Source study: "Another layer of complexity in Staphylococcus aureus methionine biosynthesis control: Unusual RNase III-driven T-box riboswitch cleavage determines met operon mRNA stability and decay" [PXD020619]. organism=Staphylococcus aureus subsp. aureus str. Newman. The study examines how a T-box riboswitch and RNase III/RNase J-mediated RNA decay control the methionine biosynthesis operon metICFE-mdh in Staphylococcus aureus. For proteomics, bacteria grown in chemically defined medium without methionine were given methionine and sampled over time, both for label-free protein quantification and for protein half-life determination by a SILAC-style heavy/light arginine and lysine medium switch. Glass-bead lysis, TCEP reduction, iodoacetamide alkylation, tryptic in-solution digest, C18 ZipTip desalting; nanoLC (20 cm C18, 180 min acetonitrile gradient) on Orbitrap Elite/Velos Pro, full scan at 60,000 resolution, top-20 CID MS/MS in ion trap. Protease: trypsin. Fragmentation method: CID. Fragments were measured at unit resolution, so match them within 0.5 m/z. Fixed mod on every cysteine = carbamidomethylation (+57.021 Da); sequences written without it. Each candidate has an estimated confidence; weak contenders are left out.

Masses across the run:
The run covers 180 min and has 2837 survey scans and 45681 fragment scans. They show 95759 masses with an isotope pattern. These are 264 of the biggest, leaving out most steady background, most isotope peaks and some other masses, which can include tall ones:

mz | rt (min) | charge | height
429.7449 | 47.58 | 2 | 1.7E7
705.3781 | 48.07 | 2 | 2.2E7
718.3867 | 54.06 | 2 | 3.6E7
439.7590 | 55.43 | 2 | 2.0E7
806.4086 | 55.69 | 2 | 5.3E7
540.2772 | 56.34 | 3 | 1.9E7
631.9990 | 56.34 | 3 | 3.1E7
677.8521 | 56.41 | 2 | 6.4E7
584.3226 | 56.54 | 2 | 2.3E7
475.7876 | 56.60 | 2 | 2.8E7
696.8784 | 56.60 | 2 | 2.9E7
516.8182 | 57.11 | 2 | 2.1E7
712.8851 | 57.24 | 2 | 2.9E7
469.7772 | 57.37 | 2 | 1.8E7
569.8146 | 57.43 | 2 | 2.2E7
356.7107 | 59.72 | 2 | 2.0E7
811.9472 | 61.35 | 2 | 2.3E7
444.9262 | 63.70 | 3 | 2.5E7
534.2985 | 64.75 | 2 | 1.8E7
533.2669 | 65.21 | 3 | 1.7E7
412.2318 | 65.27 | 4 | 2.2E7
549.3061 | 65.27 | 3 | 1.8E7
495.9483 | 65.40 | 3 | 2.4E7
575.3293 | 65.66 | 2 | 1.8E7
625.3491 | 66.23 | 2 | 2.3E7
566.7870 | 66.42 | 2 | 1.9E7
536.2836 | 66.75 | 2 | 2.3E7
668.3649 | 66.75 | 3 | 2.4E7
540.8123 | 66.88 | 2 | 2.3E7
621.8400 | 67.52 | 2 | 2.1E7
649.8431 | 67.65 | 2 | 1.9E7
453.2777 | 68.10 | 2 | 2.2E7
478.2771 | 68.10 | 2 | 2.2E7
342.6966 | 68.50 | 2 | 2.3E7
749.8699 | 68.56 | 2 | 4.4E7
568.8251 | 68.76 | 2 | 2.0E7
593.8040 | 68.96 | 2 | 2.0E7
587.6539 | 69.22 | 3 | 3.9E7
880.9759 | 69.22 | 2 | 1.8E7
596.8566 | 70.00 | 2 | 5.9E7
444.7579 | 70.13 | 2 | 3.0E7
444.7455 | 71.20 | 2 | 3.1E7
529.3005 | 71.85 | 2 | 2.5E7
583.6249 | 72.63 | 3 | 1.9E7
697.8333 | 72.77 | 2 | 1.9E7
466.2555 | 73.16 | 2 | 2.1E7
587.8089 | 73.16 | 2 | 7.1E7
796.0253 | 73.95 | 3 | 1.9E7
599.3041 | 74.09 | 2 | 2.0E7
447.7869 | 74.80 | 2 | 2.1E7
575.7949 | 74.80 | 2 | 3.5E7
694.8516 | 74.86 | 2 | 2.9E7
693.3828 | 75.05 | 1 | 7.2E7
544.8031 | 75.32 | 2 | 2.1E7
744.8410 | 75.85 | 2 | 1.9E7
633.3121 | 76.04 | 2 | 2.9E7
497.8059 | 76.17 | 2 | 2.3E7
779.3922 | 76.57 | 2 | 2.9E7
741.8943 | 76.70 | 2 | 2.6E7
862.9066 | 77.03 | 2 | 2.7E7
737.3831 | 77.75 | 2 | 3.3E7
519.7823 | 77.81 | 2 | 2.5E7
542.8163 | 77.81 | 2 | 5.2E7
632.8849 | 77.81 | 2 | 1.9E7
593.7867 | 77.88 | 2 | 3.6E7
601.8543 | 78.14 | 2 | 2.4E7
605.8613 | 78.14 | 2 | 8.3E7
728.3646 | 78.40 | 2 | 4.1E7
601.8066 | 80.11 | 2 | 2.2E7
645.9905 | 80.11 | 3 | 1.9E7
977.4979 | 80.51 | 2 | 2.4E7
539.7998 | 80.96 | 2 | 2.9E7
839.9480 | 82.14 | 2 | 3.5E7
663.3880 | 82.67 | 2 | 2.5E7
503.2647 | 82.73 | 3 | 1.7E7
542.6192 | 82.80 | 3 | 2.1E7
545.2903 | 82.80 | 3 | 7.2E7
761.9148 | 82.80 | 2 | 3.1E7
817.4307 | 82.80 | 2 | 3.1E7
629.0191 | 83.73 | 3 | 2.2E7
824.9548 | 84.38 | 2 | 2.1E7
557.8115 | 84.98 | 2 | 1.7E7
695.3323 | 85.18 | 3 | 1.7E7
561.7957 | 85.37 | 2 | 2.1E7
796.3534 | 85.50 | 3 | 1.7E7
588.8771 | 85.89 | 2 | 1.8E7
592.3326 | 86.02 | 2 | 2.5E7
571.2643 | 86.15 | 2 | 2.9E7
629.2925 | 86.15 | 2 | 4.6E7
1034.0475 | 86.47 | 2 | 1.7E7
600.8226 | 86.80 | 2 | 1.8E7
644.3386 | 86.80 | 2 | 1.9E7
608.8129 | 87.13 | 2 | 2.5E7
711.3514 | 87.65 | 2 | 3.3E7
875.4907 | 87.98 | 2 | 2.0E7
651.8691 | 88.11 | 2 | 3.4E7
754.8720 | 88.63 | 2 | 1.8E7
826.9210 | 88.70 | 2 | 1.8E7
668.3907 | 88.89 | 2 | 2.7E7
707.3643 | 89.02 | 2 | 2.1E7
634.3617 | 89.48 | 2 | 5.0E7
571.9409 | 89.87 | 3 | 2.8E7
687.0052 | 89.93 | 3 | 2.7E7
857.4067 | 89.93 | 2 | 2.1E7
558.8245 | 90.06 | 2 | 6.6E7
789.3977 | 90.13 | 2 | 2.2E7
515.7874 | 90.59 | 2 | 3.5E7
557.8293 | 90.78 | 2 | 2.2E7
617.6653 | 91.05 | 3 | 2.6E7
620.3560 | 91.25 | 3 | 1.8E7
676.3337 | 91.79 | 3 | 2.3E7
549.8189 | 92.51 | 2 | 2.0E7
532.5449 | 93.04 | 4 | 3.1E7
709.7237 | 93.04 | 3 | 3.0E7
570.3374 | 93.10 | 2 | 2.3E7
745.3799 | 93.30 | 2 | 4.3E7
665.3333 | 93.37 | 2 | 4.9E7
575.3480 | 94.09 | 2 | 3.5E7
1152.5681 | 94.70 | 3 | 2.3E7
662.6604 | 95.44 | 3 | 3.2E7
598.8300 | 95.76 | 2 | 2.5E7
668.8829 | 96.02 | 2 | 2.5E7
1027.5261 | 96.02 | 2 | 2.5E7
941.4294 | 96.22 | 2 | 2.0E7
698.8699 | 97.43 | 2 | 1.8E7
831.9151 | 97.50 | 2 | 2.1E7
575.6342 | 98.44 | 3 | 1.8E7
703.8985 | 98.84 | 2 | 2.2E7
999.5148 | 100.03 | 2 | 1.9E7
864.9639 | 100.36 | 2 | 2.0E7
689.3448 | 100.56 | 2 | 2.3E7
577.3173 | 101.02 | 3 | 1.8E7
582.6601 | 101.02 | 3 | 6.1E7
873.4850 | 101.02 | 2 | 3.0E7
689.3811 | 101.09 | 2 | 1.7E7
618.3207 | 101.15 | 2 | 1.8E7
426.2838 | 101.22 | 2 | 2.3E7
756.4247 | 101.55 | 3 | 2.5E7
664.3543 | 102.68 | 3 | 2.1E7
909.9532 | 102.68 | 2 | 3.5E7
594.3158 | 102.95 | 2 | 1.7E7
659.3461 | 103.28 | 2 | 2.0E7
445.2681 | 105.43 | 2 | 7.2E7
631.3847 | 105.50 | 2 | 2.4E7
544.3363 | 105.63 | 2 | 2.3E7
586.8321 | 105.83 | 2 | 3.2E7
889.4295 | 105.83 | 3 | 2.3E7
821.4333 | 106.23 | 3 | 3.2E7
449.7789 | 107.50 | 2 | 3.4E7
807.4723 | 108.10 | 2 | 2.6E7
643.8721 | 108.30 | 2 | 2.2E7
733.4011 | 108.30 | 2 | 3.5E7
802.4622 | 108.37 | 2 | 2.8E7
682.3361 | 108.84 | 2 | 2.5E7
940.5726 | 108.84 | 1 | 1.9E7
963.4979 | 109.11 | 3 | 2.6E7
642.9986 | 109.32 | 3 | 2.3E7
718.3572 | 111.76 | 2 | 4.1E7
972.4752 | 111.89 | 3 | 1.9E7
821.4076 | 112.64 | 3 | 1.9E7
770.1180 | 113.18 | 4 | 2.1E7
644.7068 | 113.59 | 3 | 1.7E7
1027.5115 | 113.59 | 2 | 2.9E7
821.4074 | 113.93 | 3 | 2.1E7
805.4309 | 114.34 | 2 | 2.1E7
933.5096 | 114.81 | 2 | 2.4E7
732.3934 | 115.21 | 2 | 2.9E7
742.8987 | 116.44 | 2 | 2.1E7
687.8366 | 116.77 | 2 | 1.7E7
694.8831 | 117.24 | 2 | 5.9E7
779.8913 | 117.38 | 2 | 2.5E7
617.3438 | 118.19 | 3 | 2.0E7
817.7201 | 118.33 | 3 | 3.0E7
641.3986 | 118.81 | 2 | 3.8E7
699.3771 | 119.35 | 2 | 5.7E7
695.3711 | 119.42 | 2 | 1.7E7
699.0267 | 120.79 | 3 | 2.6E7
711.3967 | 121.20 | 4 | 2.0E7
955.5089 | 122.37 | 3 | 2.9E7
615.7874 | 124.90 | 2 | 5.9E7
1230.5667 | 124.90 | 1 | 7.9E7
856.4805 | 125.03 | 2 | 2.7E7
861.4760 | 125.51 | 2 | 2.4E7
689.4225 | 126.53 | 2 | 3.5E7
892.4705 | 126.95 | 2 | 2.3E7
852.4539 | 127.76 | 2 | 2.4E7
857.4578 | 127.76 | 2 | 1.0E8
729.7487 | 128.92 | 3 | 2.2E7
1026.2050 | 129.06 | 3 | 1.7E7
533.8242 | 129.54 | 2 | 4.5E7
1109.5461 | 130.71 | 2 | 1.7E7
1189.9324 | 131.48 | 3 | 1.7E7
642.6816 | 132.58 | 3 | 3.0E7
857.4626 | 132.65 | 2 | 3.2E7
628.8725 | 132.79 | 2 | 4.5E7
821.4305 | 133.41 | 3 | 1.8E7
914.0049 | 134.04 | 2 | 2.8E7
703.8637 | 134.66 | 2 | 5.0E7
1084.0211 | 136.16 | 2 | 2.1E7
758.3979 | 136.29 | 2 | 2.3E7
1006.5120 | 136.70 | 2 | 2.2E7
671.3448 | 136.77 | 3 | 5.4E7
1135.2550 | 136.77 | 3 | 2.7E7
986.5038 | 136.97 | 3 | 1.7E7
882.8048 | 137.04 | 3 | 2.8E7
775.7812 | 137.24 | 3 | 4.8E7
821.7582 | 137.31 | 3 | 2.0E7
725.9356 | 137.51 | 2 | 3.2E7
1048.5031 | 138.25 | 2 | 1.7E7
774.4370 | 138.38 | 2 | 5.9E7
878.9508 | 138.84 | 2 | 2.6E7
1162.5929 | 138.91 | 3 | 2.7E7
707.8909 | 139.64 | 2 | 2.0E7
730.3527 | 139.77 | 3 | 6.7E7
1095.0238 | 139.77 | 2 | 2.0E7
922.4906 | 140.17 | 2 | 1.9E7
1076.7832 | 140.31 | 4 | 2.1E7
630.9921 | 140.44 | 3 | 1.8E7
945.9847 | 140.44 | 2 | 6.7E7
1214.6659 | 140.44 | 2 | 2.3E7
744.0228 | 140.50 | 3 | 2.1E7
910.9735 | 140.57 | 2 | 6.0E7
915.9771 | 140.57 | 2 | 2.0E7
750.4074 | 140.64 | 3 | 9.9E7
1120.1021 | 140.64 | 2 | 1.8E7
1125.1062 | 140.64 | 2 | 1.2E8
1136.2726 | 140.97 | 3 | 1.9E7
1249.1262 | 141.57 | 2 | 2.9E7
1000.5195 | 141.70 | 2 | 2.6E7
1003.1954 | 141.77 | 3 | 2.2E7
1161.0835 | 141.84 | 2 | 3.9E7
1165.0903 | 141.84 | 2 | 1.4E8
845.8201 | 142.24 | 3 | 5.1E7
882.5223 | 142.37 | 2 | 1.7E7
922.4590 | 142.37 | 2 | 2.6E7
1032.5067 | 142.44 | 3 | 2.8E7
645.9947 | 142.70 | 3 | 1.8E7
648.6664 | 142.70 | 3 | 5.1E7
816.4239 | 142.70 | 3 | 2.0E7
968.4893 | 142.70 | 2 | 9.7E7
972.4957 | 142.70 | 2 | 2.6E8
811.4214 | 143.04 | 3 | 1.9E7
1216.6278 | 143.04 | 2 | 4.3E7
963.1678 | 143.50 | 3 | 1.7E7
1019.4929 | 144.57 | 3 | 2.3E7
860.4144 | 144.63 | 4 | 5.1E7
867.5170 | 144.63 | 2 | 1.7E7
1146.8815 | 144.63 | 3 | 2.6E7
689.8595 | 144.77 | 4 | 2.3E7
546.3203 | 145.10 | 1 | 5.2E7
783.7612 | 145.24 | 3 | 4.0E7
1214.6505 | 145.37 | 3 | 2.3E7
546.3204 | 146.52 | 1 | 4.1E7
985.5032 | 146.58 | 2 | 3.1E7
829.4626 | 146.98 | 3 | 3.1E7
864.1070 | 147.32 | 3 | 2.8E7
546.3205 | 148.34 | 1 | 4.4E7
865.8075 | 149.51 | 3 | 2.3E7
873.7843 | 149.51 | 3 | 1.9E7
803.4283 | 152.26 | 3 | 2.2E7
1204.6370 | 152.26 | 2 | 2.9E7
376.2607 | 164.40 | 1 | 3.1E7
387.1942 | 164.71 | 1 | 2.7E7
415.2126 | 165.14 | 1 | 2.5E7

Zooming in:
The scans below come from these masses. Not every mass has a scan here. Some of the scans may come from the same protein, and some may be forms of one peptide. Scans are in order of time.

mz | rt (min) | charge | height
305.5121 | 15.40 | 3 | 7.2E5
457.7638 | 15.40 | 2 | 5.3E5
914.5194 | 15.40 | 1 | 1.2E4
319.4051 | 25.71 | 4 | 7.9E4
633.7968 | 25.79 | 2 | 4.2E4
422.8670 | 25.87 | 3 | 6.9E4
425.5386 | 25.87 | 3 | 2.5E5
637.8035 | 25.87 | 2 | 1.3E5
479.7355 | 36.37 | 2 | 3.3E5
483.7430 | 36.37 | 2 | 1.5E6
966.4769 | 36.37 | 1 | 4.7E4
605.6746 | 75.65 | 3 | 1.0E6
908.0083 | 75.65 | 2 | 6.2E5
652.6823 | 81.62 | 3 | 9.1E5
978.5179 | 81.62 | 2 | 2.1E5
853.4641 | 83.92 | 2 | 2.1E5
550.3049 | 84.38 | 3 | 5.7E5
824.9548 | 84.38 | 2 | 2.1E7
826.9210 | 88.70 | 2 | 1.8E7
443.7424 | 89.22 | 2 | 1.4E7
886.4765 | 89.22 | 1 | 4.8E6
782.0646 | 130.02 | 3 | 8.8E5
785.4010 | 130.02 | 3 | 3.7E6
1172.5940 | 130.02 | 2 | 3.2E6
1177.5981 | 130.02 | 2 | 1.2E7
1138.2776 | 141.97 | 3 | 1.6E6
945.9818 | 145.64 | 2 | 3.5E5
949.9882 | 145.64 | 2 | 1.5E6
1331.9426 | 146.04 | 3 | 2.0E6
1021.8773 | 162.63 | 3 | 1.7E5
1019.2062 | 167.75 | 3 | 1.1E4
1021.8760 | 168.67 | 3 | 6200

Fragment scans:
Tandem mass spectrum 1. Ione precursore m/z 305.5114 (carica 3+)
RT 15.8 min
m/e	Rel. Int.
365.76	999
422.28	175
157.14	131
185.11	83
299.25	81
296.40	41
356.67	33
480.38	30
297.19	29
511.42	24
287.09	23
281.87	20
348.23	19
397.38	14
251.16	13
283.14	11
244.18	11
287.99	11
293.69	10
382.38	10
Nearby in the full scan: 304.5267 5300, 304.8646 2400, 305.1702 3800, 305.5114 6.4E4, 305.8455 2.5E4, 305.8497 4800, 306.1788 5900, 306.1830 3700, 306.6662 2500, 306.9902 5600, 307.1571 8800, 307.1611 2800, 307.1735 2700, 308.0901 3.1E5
Likeliest peptide: ALLHASHR(+10.01)
P(correct): 0.98
Close rivals: none in contention
Protein: Dihydrolipoyl dehydrogenase (pdhD, P0A0E8)
Identified fragments: 480.38 [y4] | 422.28 [y7^2+ +LLH] | 157.14 [a2] | 185.11 [y1 or b2] | 365.76 [y6^2+ or b7^2+]

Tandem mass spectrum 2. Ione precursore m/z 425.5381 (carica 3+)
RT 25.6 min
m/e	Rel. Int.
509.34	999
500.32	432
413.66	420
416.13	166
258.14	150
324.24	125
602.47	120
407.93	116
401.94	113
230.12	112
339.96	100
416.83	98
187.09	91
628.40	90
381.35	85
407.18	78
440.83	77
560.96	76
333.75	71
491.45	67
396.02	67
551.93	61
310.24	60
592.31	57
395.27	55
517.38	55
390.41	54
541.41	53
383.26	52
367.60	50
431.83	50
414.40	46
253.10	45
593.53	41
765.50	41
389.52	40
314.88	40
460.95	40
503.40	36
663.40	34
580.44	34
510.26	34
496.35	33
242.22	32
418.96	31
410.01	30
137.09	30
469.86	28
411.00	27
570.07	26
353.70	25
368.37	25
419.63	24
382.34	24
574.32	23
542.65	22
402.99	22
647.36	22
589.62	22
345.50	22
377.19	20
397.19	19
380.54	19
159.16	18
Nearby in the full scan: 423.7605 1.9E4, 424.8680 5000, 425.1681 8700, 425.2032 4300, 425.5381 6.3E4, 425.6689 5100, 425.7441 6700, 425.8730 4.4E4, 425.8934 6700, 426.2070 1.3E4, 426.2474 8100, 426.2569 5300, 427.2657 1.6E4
Likeliest peptide: AWHDHSDAISK(+8.01)
P(correct): 0.99
Close rivals: none in contention
Protein: Alkyl hydroperoxide reductase C (ahpC, P0A0B5)
Identified fragments: 242.22 [y2 +SK(+8.01)] | 541.41 [y5 +DAI] | 628.40 [y6 +S] | 765.50 [y7 +H] | 383.26 [y7^2+] | 440.83 [y8^2+ +D] | 509.34 [y9^2+ +H] | 339.96 [y9^3+] | 602.47 [y10^2+ +W] | 401.94 [y10^3+] | 258.14 [b2 +AW] | 395.27 [b3 +H] | 647.36 [b5 +DH] | 324.24 [b5^2+] | 500.32 [y9-18^2+] | 416.13 [b7-18^2+] | 230.12 [a2] | 159.16 [Imm-W]

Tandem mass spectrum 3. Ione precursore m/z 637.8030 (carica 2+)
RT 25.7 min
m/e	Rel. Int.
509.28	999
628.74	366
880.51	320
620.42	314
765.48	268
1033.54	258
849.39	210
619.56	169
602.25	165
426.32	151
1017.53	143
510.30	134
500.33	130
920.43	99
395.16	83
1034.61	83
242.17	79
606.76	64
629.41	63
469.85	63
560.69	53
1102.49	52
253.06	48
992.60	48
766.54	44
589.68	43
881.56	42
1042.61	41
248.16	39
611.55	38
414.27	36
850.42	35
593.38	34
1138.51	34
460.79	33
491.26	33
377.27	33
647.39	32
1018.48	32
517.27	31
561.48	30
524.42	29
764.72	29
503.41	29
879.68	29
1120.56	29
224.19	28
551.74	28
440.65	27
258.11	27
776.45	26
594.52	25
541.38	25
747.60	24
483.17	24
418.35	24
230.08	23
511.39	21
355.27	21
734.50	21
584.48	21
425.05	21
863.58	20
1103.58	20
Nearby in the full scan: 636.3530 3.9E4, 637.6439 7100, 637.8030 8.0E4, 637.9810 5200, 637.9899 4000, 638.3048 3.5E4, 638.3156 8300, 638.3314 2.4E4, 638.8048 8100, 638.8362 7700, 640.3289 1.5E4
The same neutral mass as scan 2, at another charge and at about the same time. The peaks in common include that scan's b2, b3, b5, y2, y5, y7, y9^2+ and y10^2+.
Likeliest peptide: AWHDHSDAISK(+8.01)
P(correct): 0.99
Close rivals: none in contention
Protein: Alkyl hydroperoxide reductase C (ahpC, P0A0B5)
Identified fragments: 242.17 [y2 +SK(+8.01)] | 355.27 [y3 +I] | 426.32 [y4 +A] | 541.38 [y5 +D] | 765.48 [y7 +HS] | 880.51 [y8 +D] | 1017.53 [y9 +H] | 509.28 [y9^2+] | 602.25 [y10^2+ +W] | 258.11 [b2 +AW] | 395.16 [b3 +H] | 510.30 [b4 +D] | 647.39 [b5 +H] | 734.50 [b6 +S] | 849.39 [b7 +D] | 920.43 [b8 +A] | 1033.54 [b9 +I] | 1120.56 [b10 +S] | 224.19 [y2-18] | 524.42 [y5-17] | 500.33 [y9-18^2+] | 377.27 [b3-18] | 1102.49 [b10-18] | 628.74 [precursor-18^2+] | 511.39 [b4 isotope] | 766.54 [y7 isotope] | 850.42 [b7 isotope] | 881.56 [y8 isotope] | 1018.48 [y9 isotope] | 1034.61 [b9 isotope] | 1103.58 [b10-18 isotope]

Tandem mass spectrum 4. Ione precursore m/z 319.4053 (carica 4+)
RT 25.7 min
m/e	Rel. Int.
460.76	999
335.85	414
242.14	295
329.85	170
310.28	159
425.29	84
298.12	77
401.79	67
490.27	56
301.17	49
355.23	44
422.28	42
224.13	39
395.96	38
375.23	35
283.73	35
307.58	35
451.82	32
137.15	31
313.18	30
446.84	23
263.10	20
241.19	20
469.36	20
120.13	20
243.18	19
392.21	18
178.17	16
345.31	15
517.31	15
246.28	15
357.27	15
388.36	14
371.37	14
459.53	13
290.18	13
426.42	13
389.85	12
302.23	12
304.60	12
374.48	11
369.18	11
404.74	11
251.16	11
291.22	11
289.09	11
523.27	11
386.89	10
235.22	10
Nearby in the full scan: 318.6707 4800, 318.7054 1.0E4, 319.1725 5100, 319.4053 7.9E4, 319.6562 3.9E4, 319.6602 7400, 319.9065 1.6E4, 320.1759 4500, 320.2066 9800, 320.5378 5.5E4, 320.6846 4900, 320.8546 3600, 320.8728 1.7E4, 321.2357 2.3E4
Likeliest peptide: AWHDHSDAISK(+8.01)
P(correct): 0.95
Close rivals: none in contention
Protein: Alkyl hydroperoxide reductase C (ahpC, P0A0B5)
Identified fragments: 242.14 [y2 +SK(+8.01)] | 355.23 [y3 +I] | 425.29 [b7^2+] | 460.76 [b8^2+ +A] | 137.15 [y1-18] | 224.13 [y2-18]

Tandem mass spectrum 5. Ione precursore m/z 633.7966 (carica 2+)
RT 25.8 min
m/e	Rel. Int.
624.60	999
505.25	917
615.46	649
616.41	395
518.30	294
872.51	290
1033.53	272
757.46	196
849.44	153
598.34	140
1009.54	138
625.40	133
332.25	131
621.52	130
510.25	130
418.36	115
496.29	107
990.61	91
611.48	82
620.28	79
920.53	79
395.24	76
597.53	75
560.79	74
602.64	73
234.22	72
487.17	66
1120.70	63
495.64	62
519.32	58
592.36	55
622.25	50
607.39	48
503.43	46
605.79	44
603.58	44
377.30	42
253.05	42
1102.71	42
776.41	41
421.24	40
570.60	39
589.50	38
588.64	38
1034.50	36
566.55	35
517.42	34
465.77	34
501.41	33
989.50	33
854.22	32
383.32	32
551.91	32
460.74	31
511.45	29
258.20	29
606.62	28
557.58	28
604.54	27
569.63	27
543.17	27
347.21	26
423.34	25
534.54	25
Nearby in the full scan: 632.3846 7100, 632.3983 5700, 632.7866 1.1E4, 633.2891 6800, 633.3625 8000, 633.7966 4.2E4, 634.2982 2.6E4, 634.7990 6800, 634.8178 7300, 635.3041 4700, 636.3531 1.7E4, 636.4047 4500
Compared with scan 3, this peptide measures about 8.01 Da lighter. Recurring here: scan 3's b2, b3, b4, b7, b8, b9 and b10. Moved by the same mass: that scan's y2 to 234.22, y3 to 347.21, y4 to 418.36, y7 to 757.46, y8 to 872.51.
Likeliest peptide: AWHDHSDAISK
P(correct): 0.99
Close rivals: none in contention
Protein: Alkyl hydroperoxide reductase C (ahpC, P0A0B5)
Identified fragments: 234.22 [y2 +SK] | 347.21 [y3 +I] | 418.36 [y4 +A] | 757.46 [y7 +HSD] | 872.51 [y8 +D] | 1009.54 [y9 +H] | 505.25 [y9^2+] | 598.34 [y10^2+ +W] | 258.20 [b2 +AW] | 395.24 [b3 +H] | 510.25 [b4 +D] | 849.44 [b7 +HSD] | 920.53 [b8 +A] | 1033.53 [b9 +I] | 1120.70 [b10 +S] | 496.29 [y9-18^2+] | 377.30 [b3-18] | 624.60 [precursor-18^2+] | 1034.50 [b9 isotope]

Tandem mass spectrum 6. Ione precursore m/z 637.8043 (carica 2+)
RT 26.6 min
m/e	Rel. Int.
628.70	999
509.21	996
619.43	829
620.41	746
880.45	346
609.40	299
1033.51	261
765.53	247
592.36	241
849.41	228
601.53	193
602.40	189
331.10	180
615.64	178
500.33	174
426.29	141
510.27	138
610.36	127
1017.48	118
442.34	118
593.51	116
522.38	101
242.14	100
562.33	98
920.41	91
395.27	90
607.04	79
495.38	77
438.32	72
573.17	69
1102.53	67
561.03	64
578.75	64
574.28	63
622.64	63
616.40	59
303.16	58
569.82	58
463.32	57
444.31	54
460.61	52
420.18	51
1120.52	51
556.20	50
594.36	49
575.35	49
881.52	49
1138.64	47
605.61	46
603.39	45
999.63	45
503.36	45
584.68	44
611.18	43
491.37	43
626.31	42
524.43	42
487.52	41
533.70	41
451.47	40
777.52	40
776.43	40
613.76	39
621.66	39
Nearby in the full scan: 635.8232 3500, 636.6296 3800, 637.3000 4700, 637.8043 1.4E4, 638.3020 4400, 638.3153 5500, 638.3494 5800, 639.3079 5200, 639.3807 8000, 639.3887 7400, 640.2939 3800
Same neutral mass as scan 2, in a different charge state. Recurring here: that scan's b3, y2, y7 and y9^2+.
Likeliest peptide: AWHDHSDAISK(+8.01)
P(correct): 0.99
Close rivals: none in contention
Protein: Alkyl hydroperoxide reductase C (ahpC, P0A0B5)
Identified fragments: 242.14 [y2 +SK(+8.01)] | 426.29 [y4 +AI] | 765.53 [y7 +HSD] | 880.45 [y8 +D] | 1017.48 [y9 +H] | 509.21 [y9^2+] | 395.27 [b3 +AWH] | 510.27 [b4 +D] | 849.41 [b7 +HSD] | 920.41 [b8 +A] | 1033.51 [b9 +I] | 1120.52 [b10 +S] | 500.33 [y9-18^2+] | 1102.53 [b10-18] | 628.70 [precursor-18^2+] | 881.52 [y8 isotope]

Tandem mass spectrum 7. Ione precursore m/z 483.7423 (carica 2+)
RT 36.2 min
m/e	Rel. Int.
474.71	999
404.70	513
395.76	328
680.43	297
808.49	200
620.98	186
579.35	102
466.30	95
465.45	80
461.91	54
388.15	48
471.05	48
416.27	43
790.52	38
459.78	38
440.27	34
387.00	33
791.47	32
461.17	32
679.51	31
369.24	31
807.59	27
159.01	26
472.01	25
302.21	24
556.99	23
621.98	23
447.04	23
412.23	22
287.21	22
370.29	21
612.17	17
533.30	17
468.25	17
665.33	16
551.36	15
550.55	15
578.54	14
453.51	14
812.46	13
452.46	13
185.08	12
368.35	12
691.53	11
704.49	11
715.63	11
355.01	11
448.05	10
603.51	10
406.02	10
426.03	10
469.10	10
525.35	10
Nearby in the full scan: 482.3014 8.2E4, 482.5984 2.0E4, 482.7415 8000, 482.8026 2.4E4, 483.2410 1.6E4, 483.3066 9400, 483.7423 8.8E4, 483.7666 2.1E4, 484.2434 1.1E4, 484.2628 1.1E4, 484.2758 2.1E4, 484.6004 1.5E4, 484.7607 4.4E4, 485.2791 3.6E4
Likeliest peptide: SAQTYNFK(+8.01)
P(correct): 0.99
Close rivals: none in contention
Protein: Dihydrolipoyl dehydrogenase (pdhD, P0A0E8)
Identified fragments: 302.21 [y2 +FK(+8.01)] | 416.27 [y3 +N] | 579.35 [y4 +Y] | 680.43 [y5 +T] | 808.49 [y6 +Q] | 404.70 [y6^2+] | 440.27 [y7^2+ +A] | 159.01 [b2 +SA] | 287.21 [b3 +Q] | 388.15 [b4 +T] | 790.52 [y6-18] | 395.76 [y6-18^2+] | 474.71 [precursor-18^2+]

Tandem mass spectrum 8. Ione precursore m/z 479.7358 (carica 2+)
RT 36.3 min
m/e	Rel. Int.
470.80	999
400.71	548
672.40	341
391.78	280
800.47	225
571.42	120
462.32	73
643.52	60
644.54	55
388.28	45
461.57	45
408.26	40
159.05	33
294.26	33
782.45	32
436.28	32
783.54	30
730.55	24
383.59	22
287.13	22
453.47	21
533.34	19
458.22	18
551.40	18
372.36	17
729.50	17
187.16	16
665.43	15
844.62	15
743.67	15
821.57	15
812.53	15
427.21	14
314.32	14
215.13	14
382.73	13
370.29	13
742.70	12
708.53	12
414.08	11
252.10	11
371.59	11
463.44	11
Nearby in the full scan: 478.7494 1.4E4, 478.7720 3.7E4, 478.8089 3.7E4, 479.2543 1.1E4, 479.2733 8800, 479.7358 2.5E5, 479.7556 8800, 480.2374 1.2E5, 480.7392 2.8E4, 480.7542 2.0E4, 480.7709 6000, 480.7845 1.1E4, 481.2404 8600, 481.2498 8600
Against scan 7, the neutral mass is about 8.01 Da lighter. Shared peaks include scan 7's b2, b3 and b4. Moved by the same mass: that scan's y2 to 294.26, y3 to 408.26, y4 to 571.42, y5 to 672.40, y6 to 800.47.
Likeliest peptide: SAQTYNFK
P(correct): 0.99
Close rivals: none in contention
Protein: Dihydrolipoyl dehydrogenase (pdhD, P0A0E8)
Identified fragments: 294.26 [y2 +FK] | 408.26 [y3 +N] | 571.42 [y4 +Y] | 672.40 [y5 +T] | 800.47 [y6 +Q] | 400.71 [y6^2+] | 436.28 [y7^2+ +A] | 159.05 [b2 +SA] | 287.13 [b3 +Q] | 388.28 [b4 +T] | 782.45 [y6-18] | 391.78 [y6-18^2+] | 470.80 [precursor-18^2+]

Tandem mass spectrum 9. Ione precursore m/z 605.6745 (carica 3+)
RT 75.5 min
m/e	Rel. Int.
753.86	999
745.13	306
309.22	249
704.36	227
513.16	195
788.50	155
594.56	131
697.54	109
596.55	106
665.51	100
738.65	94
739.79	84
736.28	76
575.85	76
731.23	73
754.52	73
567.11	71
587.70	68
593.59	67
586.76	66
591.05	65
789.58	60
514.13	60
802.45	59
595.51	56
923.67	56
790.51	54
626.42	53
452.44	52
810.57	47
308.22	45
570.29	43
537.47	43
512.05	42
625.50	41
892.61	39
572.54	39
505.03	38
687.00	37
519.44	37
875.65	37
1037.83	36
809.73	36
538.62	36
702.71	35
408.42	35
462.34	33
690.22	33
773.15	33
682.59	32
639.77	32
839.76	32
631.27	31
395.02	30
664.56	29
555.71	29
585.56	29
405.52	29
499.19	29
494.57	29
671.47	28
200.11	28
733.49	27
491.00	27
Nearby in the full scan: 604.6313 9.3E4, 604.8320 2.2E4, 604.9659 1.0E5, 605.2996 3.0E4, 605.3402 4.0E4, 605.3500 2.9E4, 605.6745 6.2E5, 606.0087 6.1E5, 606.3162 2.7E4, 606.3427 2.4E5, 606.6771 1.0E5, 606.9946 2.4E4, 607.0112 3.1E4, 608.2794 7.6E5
Likeliest peptide: R(+10.01)VIDSTGALNLQEVPGK(+8.01)
P(correct): 0.99
Close rivals: none in contention
Protein: Dihydrolipoyl dehydrogenase (pdhD, P0A0E8)
Identified fragments: 309.22 [y3 +PGK(+8.01)] | 408.42 [y4 +V] | 537.47 [y5 +E] | 665.51 [y6 +Q] | 892.61 [y8 +NL] | 682.59 [b6] | 810.57 [b8 +GA] | 923.67 [b9 +L] | 704.36 [b13^2+] | 753.86 [b14^2+ +V] | 745.13 [b14-18^2+]

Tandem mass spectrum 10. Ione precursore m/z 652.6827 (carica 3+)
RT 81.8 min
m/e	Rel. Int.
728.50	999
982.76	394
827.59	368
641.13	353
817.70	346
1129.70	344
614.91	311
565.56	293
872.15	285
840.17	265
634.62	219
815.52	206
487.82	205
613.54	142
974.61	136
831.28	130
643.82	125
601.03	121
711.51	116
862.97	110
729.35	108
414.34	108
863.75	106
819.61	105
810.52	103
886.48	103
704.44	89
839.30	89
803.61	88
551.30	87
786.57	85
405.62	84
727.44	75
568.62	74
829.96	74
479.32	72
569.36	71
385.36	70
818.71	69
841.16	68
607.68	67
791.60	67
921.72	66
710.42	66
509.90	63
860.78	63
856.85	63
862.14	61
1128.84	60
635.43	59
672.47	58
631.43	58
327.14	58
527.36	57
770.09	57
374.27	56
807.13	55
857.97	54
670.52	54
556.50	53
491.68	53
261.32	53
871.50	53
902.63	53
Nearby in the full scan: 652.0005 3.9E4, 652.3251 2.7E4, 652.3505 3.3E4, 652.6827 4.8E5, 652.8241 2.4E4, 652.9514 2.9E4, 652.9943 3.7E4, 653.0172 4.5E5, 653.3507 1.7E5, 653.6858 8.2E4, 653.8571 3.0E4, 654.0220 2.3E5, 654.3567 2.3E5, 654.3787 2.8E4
Likeliest peptide: VNIVK(+8.01)GEAYFVDNNSLR(+10.01)
P(correct): 0.99
Close rivals: none in contention
Protein: Dihydrolipoyl dehydrogenase (pdhD, P0A0E8)
Identified fragments: 385.36 [y3 +SLR(+10.01)] | 613.54 [y5 +NN] | 728.50 [y6 +D] | 827.59 [y7 +V] | 414.34 [y7^2+] | 974.61 [y8 +F] | 487.82 [y8^2+] | 569.36 [y9^2+ +Y] | 815.52 [y14^2+] | 872.15 [y15^2+ +I] | 819.61 [b8] | 982.76 [b9 +Y] | 1129.70 [b10 +F] | 565.56 [b10^2+] | 614.91 [b11^2+ +V] | 672.47 [b12^2+ +D] | 786.57 [b14^2+ +NN] | 829.96 [b15^2+ +S] | 886.48 [b16^2+ +L] | 710.42 [y6-18] | 711.51 [y6-17] | 810.52 [y7-17] | 556.50 [b10-18^2+] | 729.35 [y6 isotope]

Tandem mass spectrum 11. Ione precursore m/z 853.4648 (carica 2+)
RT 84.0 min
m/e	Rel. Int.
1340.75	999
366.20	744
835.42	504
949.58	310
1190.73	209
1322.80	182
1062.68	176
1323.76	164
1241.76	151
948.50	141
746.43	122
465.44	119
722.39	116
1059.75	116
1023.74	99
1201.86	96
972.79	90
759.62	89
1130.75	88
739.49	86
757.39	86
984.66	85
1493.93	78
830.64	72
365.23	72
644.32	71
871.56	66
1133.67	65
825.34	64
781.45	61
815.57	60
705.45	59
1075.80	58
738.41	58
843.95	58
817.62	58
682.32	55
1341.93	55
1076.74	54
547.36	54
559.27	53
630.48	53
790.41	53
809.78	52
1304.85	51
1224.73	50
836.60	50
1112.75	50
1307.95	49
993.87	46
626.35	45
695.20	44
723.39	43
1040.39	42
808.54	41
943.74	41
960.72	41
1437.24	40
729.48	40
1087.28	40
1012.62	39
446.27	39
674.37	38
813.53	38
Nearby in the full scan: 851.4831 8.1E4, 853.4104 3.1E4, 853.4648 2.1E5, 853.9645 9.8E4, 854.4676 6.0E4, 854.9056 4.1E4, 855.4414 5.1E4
Likeliest peptide: VIDSTGALNLQEVPNK(+8.01)
P(correct): 0.99
Close rivals: none in contention
Protein: a variant or close relative of Dihydrolipoyl dehydrogenase (pdhD, P0A0E8)
Identified fragments: 366.20 [y3 +PNK(+8.01)] | 465.44 [y4 +V] | 722.39 [y6 +QE] | 835.42 [y7 +L] | 949.58 [y8 +N] | 1062.68 [y9 +L] | 1133.67 [y10 +A] | 1190.73 [y11 +G] | 1493.93 [y14 +DST] | 644.32 [b7] | 757.39 [b8 +L] | 871.56 [b9 +N] | 984.66 [b10 +L] | 1112.75 [b11 +Q] | 1241.76 [b12 +E] | 1340.75 [b13 +V] | 705.45 [y6-17] | 817.62 [y7-18] | 626.35 [b7-18] | 739.49 [b8-18] | 1224.73 [b12-17] | 1322.80 [b13-18] | 729.48 [a8] | 723.39 [y6 isotope] | 836.60 [y7 isotope] | 1341.93 [b13 isotope]

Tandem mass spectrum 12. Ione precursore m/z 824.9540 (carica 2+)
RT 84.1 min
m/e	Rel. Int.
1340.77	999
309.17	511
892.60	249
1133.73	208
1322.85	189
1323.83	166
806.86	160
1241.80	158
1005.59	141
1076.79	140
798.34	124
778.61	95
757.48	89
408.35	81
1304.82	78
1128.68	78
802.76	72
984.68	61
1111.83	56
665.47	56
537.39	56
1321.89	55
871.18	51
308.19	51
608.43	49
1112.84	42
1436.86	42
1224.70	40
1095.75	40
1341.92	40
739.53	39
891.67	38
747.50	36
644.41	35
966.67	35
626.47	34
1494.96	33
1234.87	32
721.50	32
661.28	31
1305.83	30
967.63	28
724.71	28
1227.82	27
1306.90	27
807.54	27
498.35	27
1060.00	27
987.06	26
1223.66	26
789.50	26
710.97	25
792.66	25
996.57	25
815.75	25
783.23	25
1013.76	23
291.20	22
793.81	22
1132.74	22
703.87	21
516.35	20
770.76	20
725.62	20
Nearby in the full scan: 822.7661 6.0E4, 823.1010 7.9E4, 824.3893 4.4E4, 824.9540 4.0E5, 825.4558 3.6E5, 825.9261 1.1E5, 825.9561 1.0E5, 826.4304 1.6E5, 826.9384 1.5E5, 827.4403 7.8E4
Compared with scan 9, this peptide measures about 166.11 Da lighter. Recurring here: that scan's y3, y4, y5, y6 and y8. Moved by the same mass: scan 9's b6 to 516.35 (b5 here), b8 to 644.41 (b7 here), b9 to 757.48 (b8 here).
Likeliest peptide: VIDSTGALNLQEVPGK(+8.01)
P(correct): 0.99
Close rivals: none in contention
Protein: Dihydrolipoyl dehydrogenase (pdhD, P0A0E8)
Identified fragments: 309.17 [y3 +PGK(+8.01)] | 408.35 [y4 +V] | 537.39 [y5 +E] | 665.47 [y6 +Q] | 778.61 [y7 +L] | 892.60 [y8 +N] | 1005.59 [y9 +L] | 1076.79 [y10 +A] | 1133.73 [y11 +G] | 1234.87 [y12 +T] | 1321.89 [y13 +S] | 1436.86 [y14 +D] | 516.35 [b5] | 644.41 [b7 +GA] | 757.48 [b8 +L] | 984.68 [b10 +NL] | 1241.80 [b12 +QE] | 1340.77 [b13 +V] | 1494.96 [b15 +PG] | 291.20 [y3-18] | 1304.82 [y13-17] | 498.35 [b5-18] | 626.47 [b7-18] | 739.53 [b8-18] | 966.67 [b10-18] | 1095.75 [b11-17] | 1223.66 [b12-18] | 1224.70 [b12-17] | 1322.85 [b13-18] | 1305.83 [y13-17 isotope] | 1341.92 [b13 isotope]

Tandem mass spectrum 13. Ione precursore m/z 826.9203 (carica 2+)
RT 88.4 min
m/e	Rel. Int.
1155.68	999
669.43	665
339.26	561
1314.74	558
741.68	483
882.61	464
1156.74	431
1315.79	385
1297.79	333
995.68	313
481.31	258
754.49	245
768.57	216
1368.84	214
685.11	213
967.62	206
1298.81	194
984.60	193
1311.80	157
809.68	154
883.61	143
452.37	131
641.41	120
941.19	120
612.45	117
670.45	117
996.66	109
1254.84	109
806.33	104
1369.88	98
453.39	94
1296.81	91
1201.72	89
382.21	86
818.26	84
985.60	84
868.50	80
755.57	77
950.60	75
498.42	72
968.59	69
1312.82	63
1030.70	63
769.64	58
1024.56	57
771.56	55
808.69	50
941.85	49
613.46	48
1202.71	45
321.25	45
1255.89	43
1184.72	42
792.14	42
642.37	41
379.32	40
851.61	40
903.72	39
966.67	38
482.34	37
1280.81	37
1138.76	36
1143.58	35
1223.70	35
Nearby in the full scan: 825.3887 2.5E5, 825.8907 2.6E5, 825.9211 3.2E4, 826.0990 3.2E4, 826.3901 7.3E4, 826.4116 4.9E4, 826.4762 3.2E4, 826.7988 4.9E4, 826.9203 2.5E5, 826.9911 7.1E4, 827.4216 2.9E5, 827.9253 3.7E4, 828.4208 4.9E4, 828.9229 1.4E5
Likeliest peptide: GNLGGVCLNVGCIPSK(+8.01)
P(correct): 0.99
Close rivals: none in contention
Protein: Dihydrolipoyl dehydrogenase (pdhD, P0A0E8)
Identified fragments: 339.26 [y3 +PSK(+8.01)] | 452.37 [y4 +I] | 612.45 [y5 +C] | 669.43 [y6 +G] | 768.57 [y7 +V] | 882.61 [y8 +N] | 995.68 [y9 +L] | 1155.68 [y10 +C] | 1254.84 [y11 +V] | 1311.80 [y12 +G] | 1368.84 [y13 +G] | 685.11 [y13^2+] | 741.68 [y14^2+ +L] | 771.56 [b8] | 984.60 [b10 +NV] | 1201.72 [b12 +GC] | 1314.74 [b13 +I] | 321.25 [y3-18] | 1138.76 [y10-17] | 382.21 [b5-17] | 481.31 [b6-17] | 641.41 [b7-17] | 754.49 [b8-17] | 868.50 [b9-17] | 966.67 [b10-18] | 967.62 [b10-17] | 1024.56 [b11-17] | 1184.72 [b12-17] | 1296.81 [b13-18] | 818.26 [precursor-18^2+] | 482.34 [b6-17 isotope] | 613.46 [y5 isotope] | 642.37 [b7-17 isotope] | 670.45 [y6 isotope] | 755.57 [b8-17 isotope] | 769.64 [y7 isotope] | 883.61 [y8 isotope] | 968.59 [b10-17 isotope] | 985.60 [b10 isotope] | 996.66 [y9 isotope] | 1156.74 [y10 isotope] | 1202.71 [b12 isotope] | 1255.89 [y11 isotope] | 1312.82 [y12 isotope] | 1315.79 [b13 isotope] | 1369.88 [y13 isotope]

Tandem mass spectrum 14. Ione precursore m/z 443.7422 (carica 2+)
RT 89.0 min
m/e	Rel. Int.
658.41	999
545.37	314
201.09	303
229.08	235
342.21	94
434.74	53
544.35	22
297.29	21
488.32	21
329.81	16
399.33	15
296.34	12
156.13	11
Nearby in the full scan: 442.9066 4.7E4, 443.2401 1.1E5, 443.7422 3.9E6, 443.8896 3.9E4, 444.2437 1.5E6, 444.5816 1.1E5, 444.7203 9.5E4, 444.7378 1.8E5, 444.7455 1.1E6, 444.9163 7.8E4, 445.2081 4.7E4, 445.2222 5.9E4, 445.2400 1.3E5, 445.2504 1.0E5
Likeliest peptide: DILGGFEK(+8.01)
P(correct): 0.85
Close rivals: none in contention
Protein: Dihydrolipoyl dehydrogenase (pdhD, P0A0E8)
Identified fragments: 488.32 [y4] | 545.37 [y5 +G] | 658.41 [y6 +L] | 229.08 [b2 +DI] | 342.21 [b3 +L] | 399.33 [b4 +G] | 201.09 [a2] | 434.74 [precursor-18^2+]

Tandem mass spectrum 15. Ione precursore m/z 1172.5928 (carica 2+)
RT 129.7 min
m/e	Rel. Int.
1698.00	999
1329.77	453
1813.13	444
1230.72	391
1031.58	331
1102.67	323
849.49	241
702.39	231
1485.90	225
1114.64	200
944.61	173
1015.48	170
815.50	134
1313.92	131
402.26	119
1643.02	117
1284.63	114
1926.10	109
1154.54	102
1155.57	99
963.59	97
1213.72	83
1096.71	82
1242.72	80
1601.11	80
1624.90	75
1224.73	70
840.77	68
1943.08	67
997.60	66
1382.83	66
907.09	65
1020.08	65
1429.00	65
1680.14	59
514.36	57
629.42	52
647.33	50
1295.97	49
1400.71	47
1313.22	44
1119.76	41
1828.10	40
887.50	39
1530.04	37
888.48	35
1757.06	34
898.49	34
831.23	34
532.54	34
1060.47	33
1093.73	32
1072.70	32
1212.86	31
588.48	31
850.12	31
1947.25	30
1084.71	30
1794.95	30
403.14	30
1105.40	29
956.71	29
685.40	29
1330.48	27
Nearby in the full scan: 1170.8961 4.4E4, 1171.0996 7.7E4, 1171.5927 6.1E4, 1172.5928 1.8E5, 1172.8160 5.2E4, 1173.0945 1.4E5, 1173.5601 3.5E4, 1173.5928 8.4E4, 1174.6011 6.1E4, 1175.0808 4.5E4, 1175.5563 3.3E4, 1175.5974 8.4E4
Likeliest peptide: GTFIIDPDGVVQASEINADGIGR
P(correct): 0.99
Close rivals: none in contention
Protein: Alkyl hydroperoxide reductase C (ahpC, P0A0B5)
Identified fragments: 402.26 [y4] | 588.48 [y6 +AD] | 702.39 [y7 +N] | 815.50 [y8 +I] | 944.61 [y9 +E] | 1031.58 [y10 +S] | 1102.67 [y11 +A] | 1230.72 [y12 +Q] | 1329.77 [y13 +V] | 1429.00 [y14 +V] | 1485.90 [y15 +G] | 1698.00 [y17 +PD] | 849.49 [y17^2+] | 1813.13 [y18 +D] | 907.09 [y18^2+] | 1926.10 [y19 +I] | 963.59 [y19^2+] | 1020.08 [y20^2+ +I] | 1093.73 [y21^2+ +F] | 532.54 [b5] | 647.33 [b6 +D] | 1015.48 [b10] | 1114.64 [b11 +V] | 1242.72 [b12 +Q] | 1313.92 [b13 +A] | 1400.71 [b14 +S] | 1643.02 [b16 +EI] | 1757.06 [b17 +N] | 1828.10 [b18 +A] | 1943.08 [b19 +D] | 685.40 [y7-17] | 1213.72 [y12-17] | 1794.95 [y18-18] | 514.36 [b5-18] | 629.42 [b6-18] | 898.49 [b9-18] | 997.60 [b10-18] | 1096.71 [b11-18] | 1224.73 [b12-18] | 1382.83 [b14-18] | 1624.90 [b16-18] | 403.14 [y4 isotope]

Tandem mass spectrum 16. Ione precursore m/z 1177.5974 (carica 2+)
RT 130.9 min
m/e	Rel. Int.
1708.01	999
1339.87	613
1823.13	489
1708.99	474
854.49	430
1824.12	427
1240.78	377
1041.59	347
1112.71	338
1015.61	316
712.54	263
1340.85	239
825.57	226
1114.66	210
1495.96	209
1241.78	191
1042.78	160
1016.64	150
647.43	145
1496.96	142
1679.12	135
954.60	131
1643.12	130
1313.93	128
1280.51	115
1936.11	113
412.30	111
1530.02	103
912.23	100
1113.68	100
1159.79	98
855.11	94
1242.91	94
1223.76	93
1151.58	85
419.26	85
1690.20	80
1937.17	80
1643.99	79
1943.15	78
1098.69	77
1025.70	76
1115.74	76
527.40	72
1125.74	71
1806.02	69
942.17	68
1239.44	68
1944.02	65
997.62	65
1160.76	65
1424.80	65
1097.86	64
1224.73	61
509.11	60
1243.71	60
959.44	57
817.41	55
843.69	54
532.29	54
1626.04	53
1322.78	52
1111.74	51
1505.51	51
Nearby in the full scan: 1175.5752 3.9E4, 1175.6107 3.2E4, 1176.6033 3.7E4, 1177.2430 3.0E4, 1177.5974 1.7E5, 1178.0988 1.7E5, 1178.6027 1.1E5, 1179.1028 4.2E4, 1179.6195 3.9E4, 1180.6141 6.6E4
Relative to scan 15, this peptide measures about 10.01 Da heavier. Shared peaks include that scan's b6, b10, b11, b13, b16 and b19. Shifted by that mass: that scan's y4 to 412.30, y7 to 712.54, y8 to 825.57, y9 to 954.60, y10 to 1041.59.
Likeliest peptide: GTFIIDPDGVVQASEINADGIGR(+10.01)
P(correct): 0.99
Close rivals: none in contention
Protein: Alkyl hydroperoxide reductase C (ahpC, P0A0B5)
Identified fragments: 412.30 [y4] | 527.40 [y5 +D] | 712.54 [y7 +NA] | 825.57 [y8 +I] | 954.60 [y9 +E] | 1041.59 [y10 +S] | 1112.71 [y11 +A] | 1240.78 [y12 +Q] | 1339.87 [y13 +V] | 1495.96 [y15 +GV] | 1708.01 [y17 +PD] | 854.49 [y17^2+] | 1823.13 [y18 +D] | 912.23 [y18^2+] | 1936.11 [y19 +I] | 1098.69 [y21^2+ +FI] | 419.26 [b4] | 647.43 [b6 +ID] | 1015.61 [b10] | 1114.66 [b11 +V] | 1313.93 [b13 +QA] | 1530.02 [b15 +SE] | 1643.12 [b16 +I] | 1943.15 [b19 +NAD] | 1223.76 [y12-17] | 1322.78 [y13-17] | 1806.02 [y18-17] | 997.62 [b10-18] | 1626.04 [b16-17] | 1016.64 [b10 isotope] | 1042.78 [y10 isotope] | 1113.68 [y11 isotope] | 1115.74 [b11 isotope] | 1241.78 [y12 isotope] | 1340.85 [y13 isotope] | 1496.96 [y15 isotope] | 1643.99 [b16 isotope] | 1708.99 [y17 isotope] | 1824.12 [y18 isotope] | 1937.17 [y19 isotope] | 1944.02 [b19 isotope]

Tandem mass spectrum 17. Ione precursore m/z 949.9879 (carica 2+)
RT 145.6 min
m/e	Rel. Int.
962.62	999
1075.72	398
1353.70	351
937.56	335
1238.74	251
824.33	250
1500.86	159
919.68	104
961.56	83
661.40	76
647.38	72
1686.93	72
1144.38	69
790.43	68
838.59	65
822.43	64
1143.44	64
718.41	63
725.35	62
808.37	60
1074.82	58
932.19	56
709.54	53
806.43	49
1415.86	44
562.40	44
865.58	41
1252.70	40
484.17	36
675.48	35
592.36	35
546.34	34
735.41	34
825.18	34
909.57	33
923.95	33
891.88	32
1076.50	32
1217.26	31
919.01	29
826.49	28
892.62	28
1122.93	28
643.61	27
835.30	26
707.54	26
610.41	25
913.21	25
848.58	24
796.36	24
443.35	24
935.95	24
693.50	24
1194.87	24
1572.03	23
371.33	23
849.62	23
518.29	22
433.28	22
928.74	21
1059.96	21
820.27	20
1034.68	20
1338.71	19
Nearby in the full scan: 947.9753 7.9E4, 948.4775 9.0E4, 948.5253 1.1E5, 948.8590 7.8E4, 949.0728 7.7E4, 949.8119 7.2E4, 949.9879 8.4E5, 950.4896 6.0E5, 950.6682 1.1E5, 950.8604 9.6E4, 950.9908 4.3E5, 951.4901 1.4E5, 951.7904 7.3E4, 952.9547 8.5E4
Likeliest peptide: VLDAFDYIPFAYLTDK(+8.01)
P(correct): 0.99
Close rivals: none in contention
Protein: ABC-2 type transport system permease protein (NWMN_1866, A0A0H3K9B5)
Identified fragments: 647.38 [y5] | 718.41 [y6 +A] | 865.58 [y7 +F] | 962.62 [y8 +P] | 1075.72 [y9 +I] | 1238.74 [y10 +Y] | 1353.70 [y11 +D] | 1500.86 [y12 +F] | 1686.93 [y14 +DA] | 546.34 [b5] | 661.40 [b6 +D] | 824.33 [b7 +Y] | 937.56 [b8 +I] | 1034.68 [b9 +P] | 1252.70 [b11 +FA] | 1415.86 [b12 +Y] | 848.58 [y7-17] | 806.43 [b7-18] | 919.68 [b8-18] | 518.29 [a5] | 909.57 [a8] | 825.18 [b7 isotope]

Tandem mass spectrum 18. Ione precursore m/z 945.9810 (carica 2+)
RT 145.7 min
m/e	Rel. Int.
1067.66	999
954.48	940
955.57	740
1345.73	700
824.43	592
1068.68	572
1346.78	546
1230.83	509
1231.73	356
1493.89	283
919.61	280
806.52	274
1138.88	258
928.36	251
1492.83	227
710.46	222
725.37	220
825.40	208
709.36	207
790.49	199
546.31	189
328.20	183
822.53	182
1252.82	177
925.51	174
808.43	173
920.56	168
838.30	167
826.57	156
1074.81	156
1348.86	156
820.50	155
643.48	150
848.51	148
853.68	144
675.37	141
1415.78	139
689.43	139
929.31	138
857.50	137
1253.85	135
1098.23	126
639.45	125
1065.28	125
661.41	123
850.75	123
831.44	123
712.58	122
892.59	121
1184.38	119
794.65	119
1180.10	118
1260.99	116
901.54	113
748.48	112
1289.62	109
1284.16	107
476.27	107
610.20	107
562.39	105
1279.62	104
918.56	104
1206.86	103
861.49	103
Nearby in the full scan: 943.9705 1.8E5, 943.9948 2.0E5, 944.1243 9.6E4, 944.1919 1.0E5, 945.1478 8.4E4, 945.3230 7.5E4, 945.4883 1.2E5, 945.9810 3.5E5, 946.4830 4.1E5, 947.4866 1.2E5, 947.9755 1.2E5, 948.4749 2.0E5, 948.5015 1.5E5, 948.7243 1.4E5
Relative to scan 17, this peptide measures about 8.01 Da lighter. Recurring here: scan 17's b5, b6, b7, b11 and b12. Shifted by that mass: scan 17's y5 to 639.45, y6 to 710.46, y7 to 857.50, y8 to 954.48, y9 to 1067.66.
Likeliest peptide: VLDAFDYIPFAYLTDK
P(correct): 0.99
Close rivals: none in contention
Protein: ABC-2 type transport system permease protein (NWMN_1866, A0A0H3K9B5)
Identified fragments: 476.27 [y4] | 639.45 [y5 +Y] | 710.46 [y6 +A] | 857.50 [y7 +F] | 954.48 [y8 +P] | 1067.66 [y9 +I] | 1230.83 [y10 +Y] | 1345.73 [y11 +D] | 1492.83 [y12 +F] | 328.20 [b3 +VLD] | 546.31 [b5 +AF] | 661.41 [b6 +D] | 824.43 [b7 +Y] | 1252.82 [b11] | 1415.78 [b12 +Y] | 806.52 [b7-18] | 919.61 [b8-18] | 825.40 [b7 isotope] | 920.56 [b8-18 isotope] | 1068.68 [y9 isotope] | 1231.73 [y10 isotope] | 1253.85 [b11 isotope] | 1346.78 [y11 isotope]

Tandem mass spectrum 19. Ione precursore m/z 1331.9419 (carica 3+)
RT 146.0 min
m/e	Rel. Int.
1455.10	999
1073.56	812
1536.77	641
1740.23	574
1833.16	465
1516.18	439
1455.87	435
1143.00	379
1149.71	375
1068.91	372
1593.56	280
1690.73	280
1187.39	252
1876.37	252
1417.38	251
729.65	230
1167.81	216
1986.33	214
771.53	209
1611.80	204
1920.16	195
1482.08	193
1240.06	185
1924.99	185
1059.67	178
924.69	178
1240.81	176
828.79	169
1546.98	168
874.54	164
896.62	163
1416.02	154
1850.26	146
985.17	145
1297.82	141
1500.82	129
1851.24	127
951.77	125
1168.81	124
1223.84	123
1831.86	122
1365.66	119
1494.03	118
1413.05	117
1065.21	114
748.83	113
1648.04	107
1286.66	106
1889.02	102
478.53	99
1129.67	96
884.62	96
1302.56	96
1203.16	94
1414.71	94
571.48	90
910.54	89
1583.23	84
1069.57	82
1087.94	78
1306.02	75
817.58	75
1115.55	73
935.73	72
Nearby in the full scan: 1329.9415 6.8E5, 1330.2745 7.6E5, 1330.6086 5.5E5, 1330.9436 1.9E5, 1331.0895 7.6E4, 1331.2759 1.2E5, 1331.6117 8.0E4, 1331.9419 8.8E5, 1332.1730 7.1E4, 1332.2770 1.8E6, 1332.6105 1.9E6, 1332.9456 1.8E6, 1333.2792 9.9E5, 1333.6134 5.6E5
Likeliest peptide: GSWSVVCFYPADFSFVCPTELEDLQNQYEELQK(+8.01)
P(correct): 0.50
Close rivals: none in contention
Protein: Alkyl hydroperoxide reductase C (ahpC, P0A0B5), if the peptide is right
Identified fragments: 1187.39 [y9] | 1240.06 [y20^2+] | 1455.10 [y24^2+] | 1920.16 [b32^2+] | 1516.18 [b26-18^2+]

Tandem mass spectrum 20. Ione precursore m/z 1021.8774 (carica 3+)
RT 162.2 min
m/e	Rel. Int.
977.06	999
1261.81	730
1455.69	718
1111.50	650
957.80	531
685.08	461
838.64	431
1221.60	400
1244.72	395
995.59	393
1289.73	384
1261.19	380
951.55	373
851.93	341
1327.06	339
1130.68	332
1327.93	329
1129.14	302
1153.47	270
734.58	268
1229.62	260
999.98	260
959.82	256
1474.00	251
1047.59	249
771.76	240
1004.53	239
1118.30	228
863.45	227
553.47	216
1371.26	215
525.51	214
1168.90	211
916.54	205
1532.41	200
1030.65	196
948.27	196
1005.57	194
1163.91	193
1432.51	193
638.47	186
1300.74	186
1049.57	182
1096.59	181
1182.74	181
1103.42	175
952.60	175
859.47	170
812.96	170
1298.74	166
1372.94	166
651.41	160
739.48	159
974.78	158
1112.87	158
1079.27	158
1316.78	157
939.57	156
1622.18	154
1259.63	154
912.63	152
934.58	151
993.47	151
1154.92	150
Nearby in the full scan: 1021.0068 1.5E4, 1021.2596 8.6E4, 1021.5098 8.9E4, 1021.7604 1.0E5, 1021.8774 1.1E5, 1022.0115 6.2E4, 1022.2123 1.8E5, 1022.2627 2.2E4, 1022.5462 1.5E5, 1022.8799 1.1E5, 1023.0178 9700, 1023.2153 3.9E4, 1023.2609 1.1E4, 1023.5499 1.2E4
Likeliest peptide: LVVVGGGYIGSELGTAFANFGSEVTILEGAK(+8.01)
P(correct): 0.90
Close rivals: none in contention
Protein: Dihydrolipoyl dehydrogenase (pdhD, P0A0E8)
Identified fragments: 638.47 [y6] | 739.48 [y7 +T] | 838.64 [y8 +V] | 1111.50 [y11 +GSE] | 1372.94 [y13 +NF] | 1298.74 [y26^2+] | 1244.72 [b13] | 1474.00 [b16 +GTA] | 977.06 [b20^2+] | 1455.69 [b30^2+] | 525.51 [y5 or b6] | 1261.19 [b26-18^2+ or y25-18^2+] | 1327.06 [b27^2+ or y27^2+]

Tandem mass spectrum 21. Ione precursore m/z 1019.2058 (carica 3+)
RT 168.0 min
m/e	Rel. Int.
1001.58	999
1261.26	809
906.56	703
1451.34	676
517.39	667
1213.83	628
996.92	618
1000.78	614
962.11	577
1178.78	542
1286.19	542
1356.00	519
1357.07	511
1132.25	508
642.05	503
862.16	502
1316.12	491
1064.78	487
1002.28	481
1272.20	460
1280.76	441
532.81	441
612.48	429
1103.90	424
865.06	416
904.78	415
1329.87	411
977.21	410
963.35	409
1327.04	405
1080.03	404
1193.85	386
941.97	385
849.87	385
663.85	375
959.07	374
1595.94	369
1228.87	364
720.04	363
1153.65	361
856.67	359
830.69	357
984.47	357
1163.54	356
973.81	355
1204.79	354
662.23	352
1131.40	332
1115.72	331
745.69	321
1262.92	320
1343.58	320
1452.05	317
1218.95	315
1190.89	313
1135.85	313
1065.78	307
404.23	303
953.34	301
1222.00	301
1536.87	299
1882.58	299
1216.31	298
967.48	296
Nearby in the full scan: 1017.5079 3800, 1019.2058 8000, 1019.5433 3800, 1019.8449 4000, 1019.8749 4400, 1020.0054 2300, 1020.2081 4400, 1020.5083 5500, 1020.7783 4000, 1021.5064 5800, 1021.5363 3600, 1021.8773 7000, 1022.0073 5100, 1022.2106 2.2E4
Against scan 20, this peptide measures about 8.01 Da lighter. The peaks in common include that scan's b20^2+. Shifted by that mass: scan 20's y8 to 830.69, y11 to 1103.90.
Likeliest peptide: LVVVGGGYIGSELGTAFANFGSEVTILEGAK
P(correct): 0.90
Close rivals: none in contention
Protein: Dihydrolipoyl dehydrogenase (pdhD, P0A0E8)
Identified fragments: 404.23 [y4] | 517.39 [y5 +L] | 830.69 [y8 +VTI] | 1103.90 [y11 +GSE] | 906.56 [y18^2+] | 745.69 [b8] | 977.21 [b20^2+] | 1163.54 [b24^2+] | 1213.83 [b25^2+ +T] | 1327.04 [b27^2+ +IL] | 1204.79 [b25-18^2+]

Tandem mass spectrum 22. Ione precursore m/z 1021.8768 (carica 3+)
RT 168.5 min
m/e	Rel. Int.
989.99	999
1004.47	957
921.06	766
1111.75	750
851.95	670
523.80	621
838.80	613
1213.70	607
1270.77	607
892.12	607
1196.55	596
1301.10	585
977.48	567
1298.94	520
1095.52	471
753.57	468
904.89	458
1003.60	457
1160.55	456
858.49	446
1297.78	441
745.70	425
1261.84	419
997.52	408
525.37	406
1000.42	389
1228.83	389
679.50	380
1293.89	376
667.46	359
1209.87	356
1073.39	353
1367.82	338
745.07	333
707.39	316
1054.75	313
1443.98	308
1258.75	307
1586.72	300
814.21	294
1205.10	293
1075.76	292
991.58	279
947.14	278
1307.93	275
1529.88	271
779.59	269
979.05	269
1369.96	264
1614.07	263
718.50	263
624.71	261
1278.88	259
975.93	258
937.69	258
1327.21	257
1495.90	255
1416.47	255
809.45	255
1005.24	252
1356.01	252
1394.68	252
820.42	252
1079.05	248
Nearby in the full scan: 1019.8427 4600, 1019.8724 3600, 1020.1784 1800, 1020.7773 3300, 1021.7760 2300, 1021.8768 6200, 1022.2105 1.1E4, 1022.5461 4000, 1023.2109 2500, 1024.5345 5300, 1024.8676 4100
Same precursor as scan 20, but 6 min later. The peaks in common include scan 20's b20^2+, y8, y11 and y26^2+.
Likeliest peptide: LVVVGGGYIGSELGTAFANFGSEVTILEGAK(+8.01)
P(correct): 0.90
Close rivals: none in contention
Protein: Dihydrolipoyl dehydrogenase (pdhD, P0A0E8)
Identified fragments: 838.80 [y8] | 1054.75 [y10 +SE] | 1111.75 [y11 +G] | 1258.75 [y12 +F] | 1443.98 [y14 +AN] | 1160.55 [y23^2+] | 1298.94 [y26^2+ +GGY] | 745.70 [b8] | 858.49 [b9 +I] | 977.48 [b20^2+] | 1213.70 [b25^2+] | 525.37 [y5 or b6]

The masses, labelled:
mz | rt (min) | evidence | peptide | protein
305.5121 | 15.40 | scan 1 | ALLHASHR(+10.01) | pdhD
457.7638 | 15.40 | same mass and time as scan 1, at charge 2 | ALLHASHR(+10.01) | pdhD
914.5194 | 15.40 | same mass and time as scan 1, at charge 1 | ALLHASHR(+10.01) | pdhD
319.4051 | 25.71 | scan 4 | AWHDHSDAISK(+8.01) | ahpC
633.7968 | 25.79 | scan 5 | AWHDHSDAISK | ahpC
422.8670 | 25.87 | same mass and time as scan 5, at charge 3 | AWHDHSDAISK | ahpC
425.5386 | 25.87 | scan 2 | AWHDHSDAISK(+8.01) | ahpC
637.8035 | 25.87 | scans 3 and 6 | AWHDHSDAISK(+8.01) | ahpC
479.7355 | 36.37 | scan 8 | SAQTYNFK | pdhD
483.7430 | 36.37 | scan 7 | SAQTYNFK(+8.01) | pdhD
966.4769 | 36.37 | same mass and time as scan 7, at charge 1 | SAQTYNFK(+8.01) | pdhD
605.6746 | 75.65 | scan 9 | R(+10.01)VIDSTGALNLQEVPGK(+8.01) | pdhD
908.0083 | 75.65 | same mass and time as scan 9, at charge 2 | R(+10.01)VIDSTGALNLQEVPGK(+8.01) | pdhD
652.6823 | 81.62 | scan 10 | VNIVK(+8.01)GEAYFVDNNSLR(+10.01) | pdhD
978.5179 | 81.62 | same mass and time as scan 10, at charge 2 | VNIVK(+8.01)GEAYFVDNNSLR(+10.01) | pdhD
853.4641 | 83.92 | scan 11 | VIDSTGALNLQEVPNK(+8.01) | a variant or close relative of pdhD
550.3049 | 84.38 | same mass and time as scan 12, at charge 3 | VIDSTGALNLQEVPGK(+8.01) | pdhD
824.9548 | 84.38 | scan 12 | VIDSTGALNLQEVPGK(+8.01) | pdhD
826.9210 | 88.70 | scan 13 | GNLGGVCLNVGCIPSK(+8.01) | pdhD
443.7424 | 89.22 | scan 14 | DILGGFEK(+8.01) | pdhD
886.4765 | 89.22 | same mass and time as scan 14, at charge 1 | DILGGFEK(+8.01) | pdhD
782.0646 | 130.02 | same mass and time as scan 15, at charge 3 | GTFIIDPDGVVQASEINADGIGR | ahpC
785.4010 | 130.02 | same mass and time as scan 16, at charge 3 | GTFIIDPDGVVQASEINADGIGR(+10.01) | ahpC
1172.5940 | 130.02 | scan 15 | GTFIIDPDGVVQASEINADGIGR | ahpC
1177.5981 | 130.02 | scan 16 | GTFIIDPDGVVQASEINADGIGR(+10.01) | ahpC
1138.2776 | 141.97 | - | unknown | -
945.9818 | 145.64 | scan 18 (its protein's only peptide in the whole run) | VLDAFDYIPFAYLTDK | ABC-2 type transport system permease protein (A0A0H3K9B5) (rests on one peptide)
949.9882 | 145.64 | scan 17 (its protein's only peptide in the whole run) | VLDAFDYIPFAYLTDK(+8.01) | ABC-2 type transport system permease protein (A0A0H3K9B5) (rests on one peptide)
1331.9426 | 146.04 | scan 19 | GSWSVVCFYPADFSFVCPTELEDLQNQYEELQK(+8.01) (uncertain) | ahpC, if the peptide is right
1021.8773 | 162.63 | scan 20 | LVVVGGGYIGSELGTAFANFGSEVTILEGAK(+8.01) | pdhD
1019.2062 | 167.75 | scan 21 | LVVVGGGYIGSELGTAFANFGSEVTILEGAK | pdhD
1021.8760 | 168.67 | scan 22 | LVVVGGGYIGSELGTAFANFGSEVTILEGAK(+8.01) | pdhD

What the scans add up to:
- Scans 1, 7, 8, 9, 10, 11, 12, 13, 14, 20, 21 and 22: 9 peptides of Dihydrolipoyl dehydrogenase (pdhD, P0A0E8) or of its close relatives.
- Scans 2, 3, 4, 5, 6, 15 and 16: 2 peptides of Alkyl hydroperoxide reductase C (ahpC, P0A0B5). These scans cover residues 83-93 and 123-145 of its 189 residues. Scan 19 may belong here too.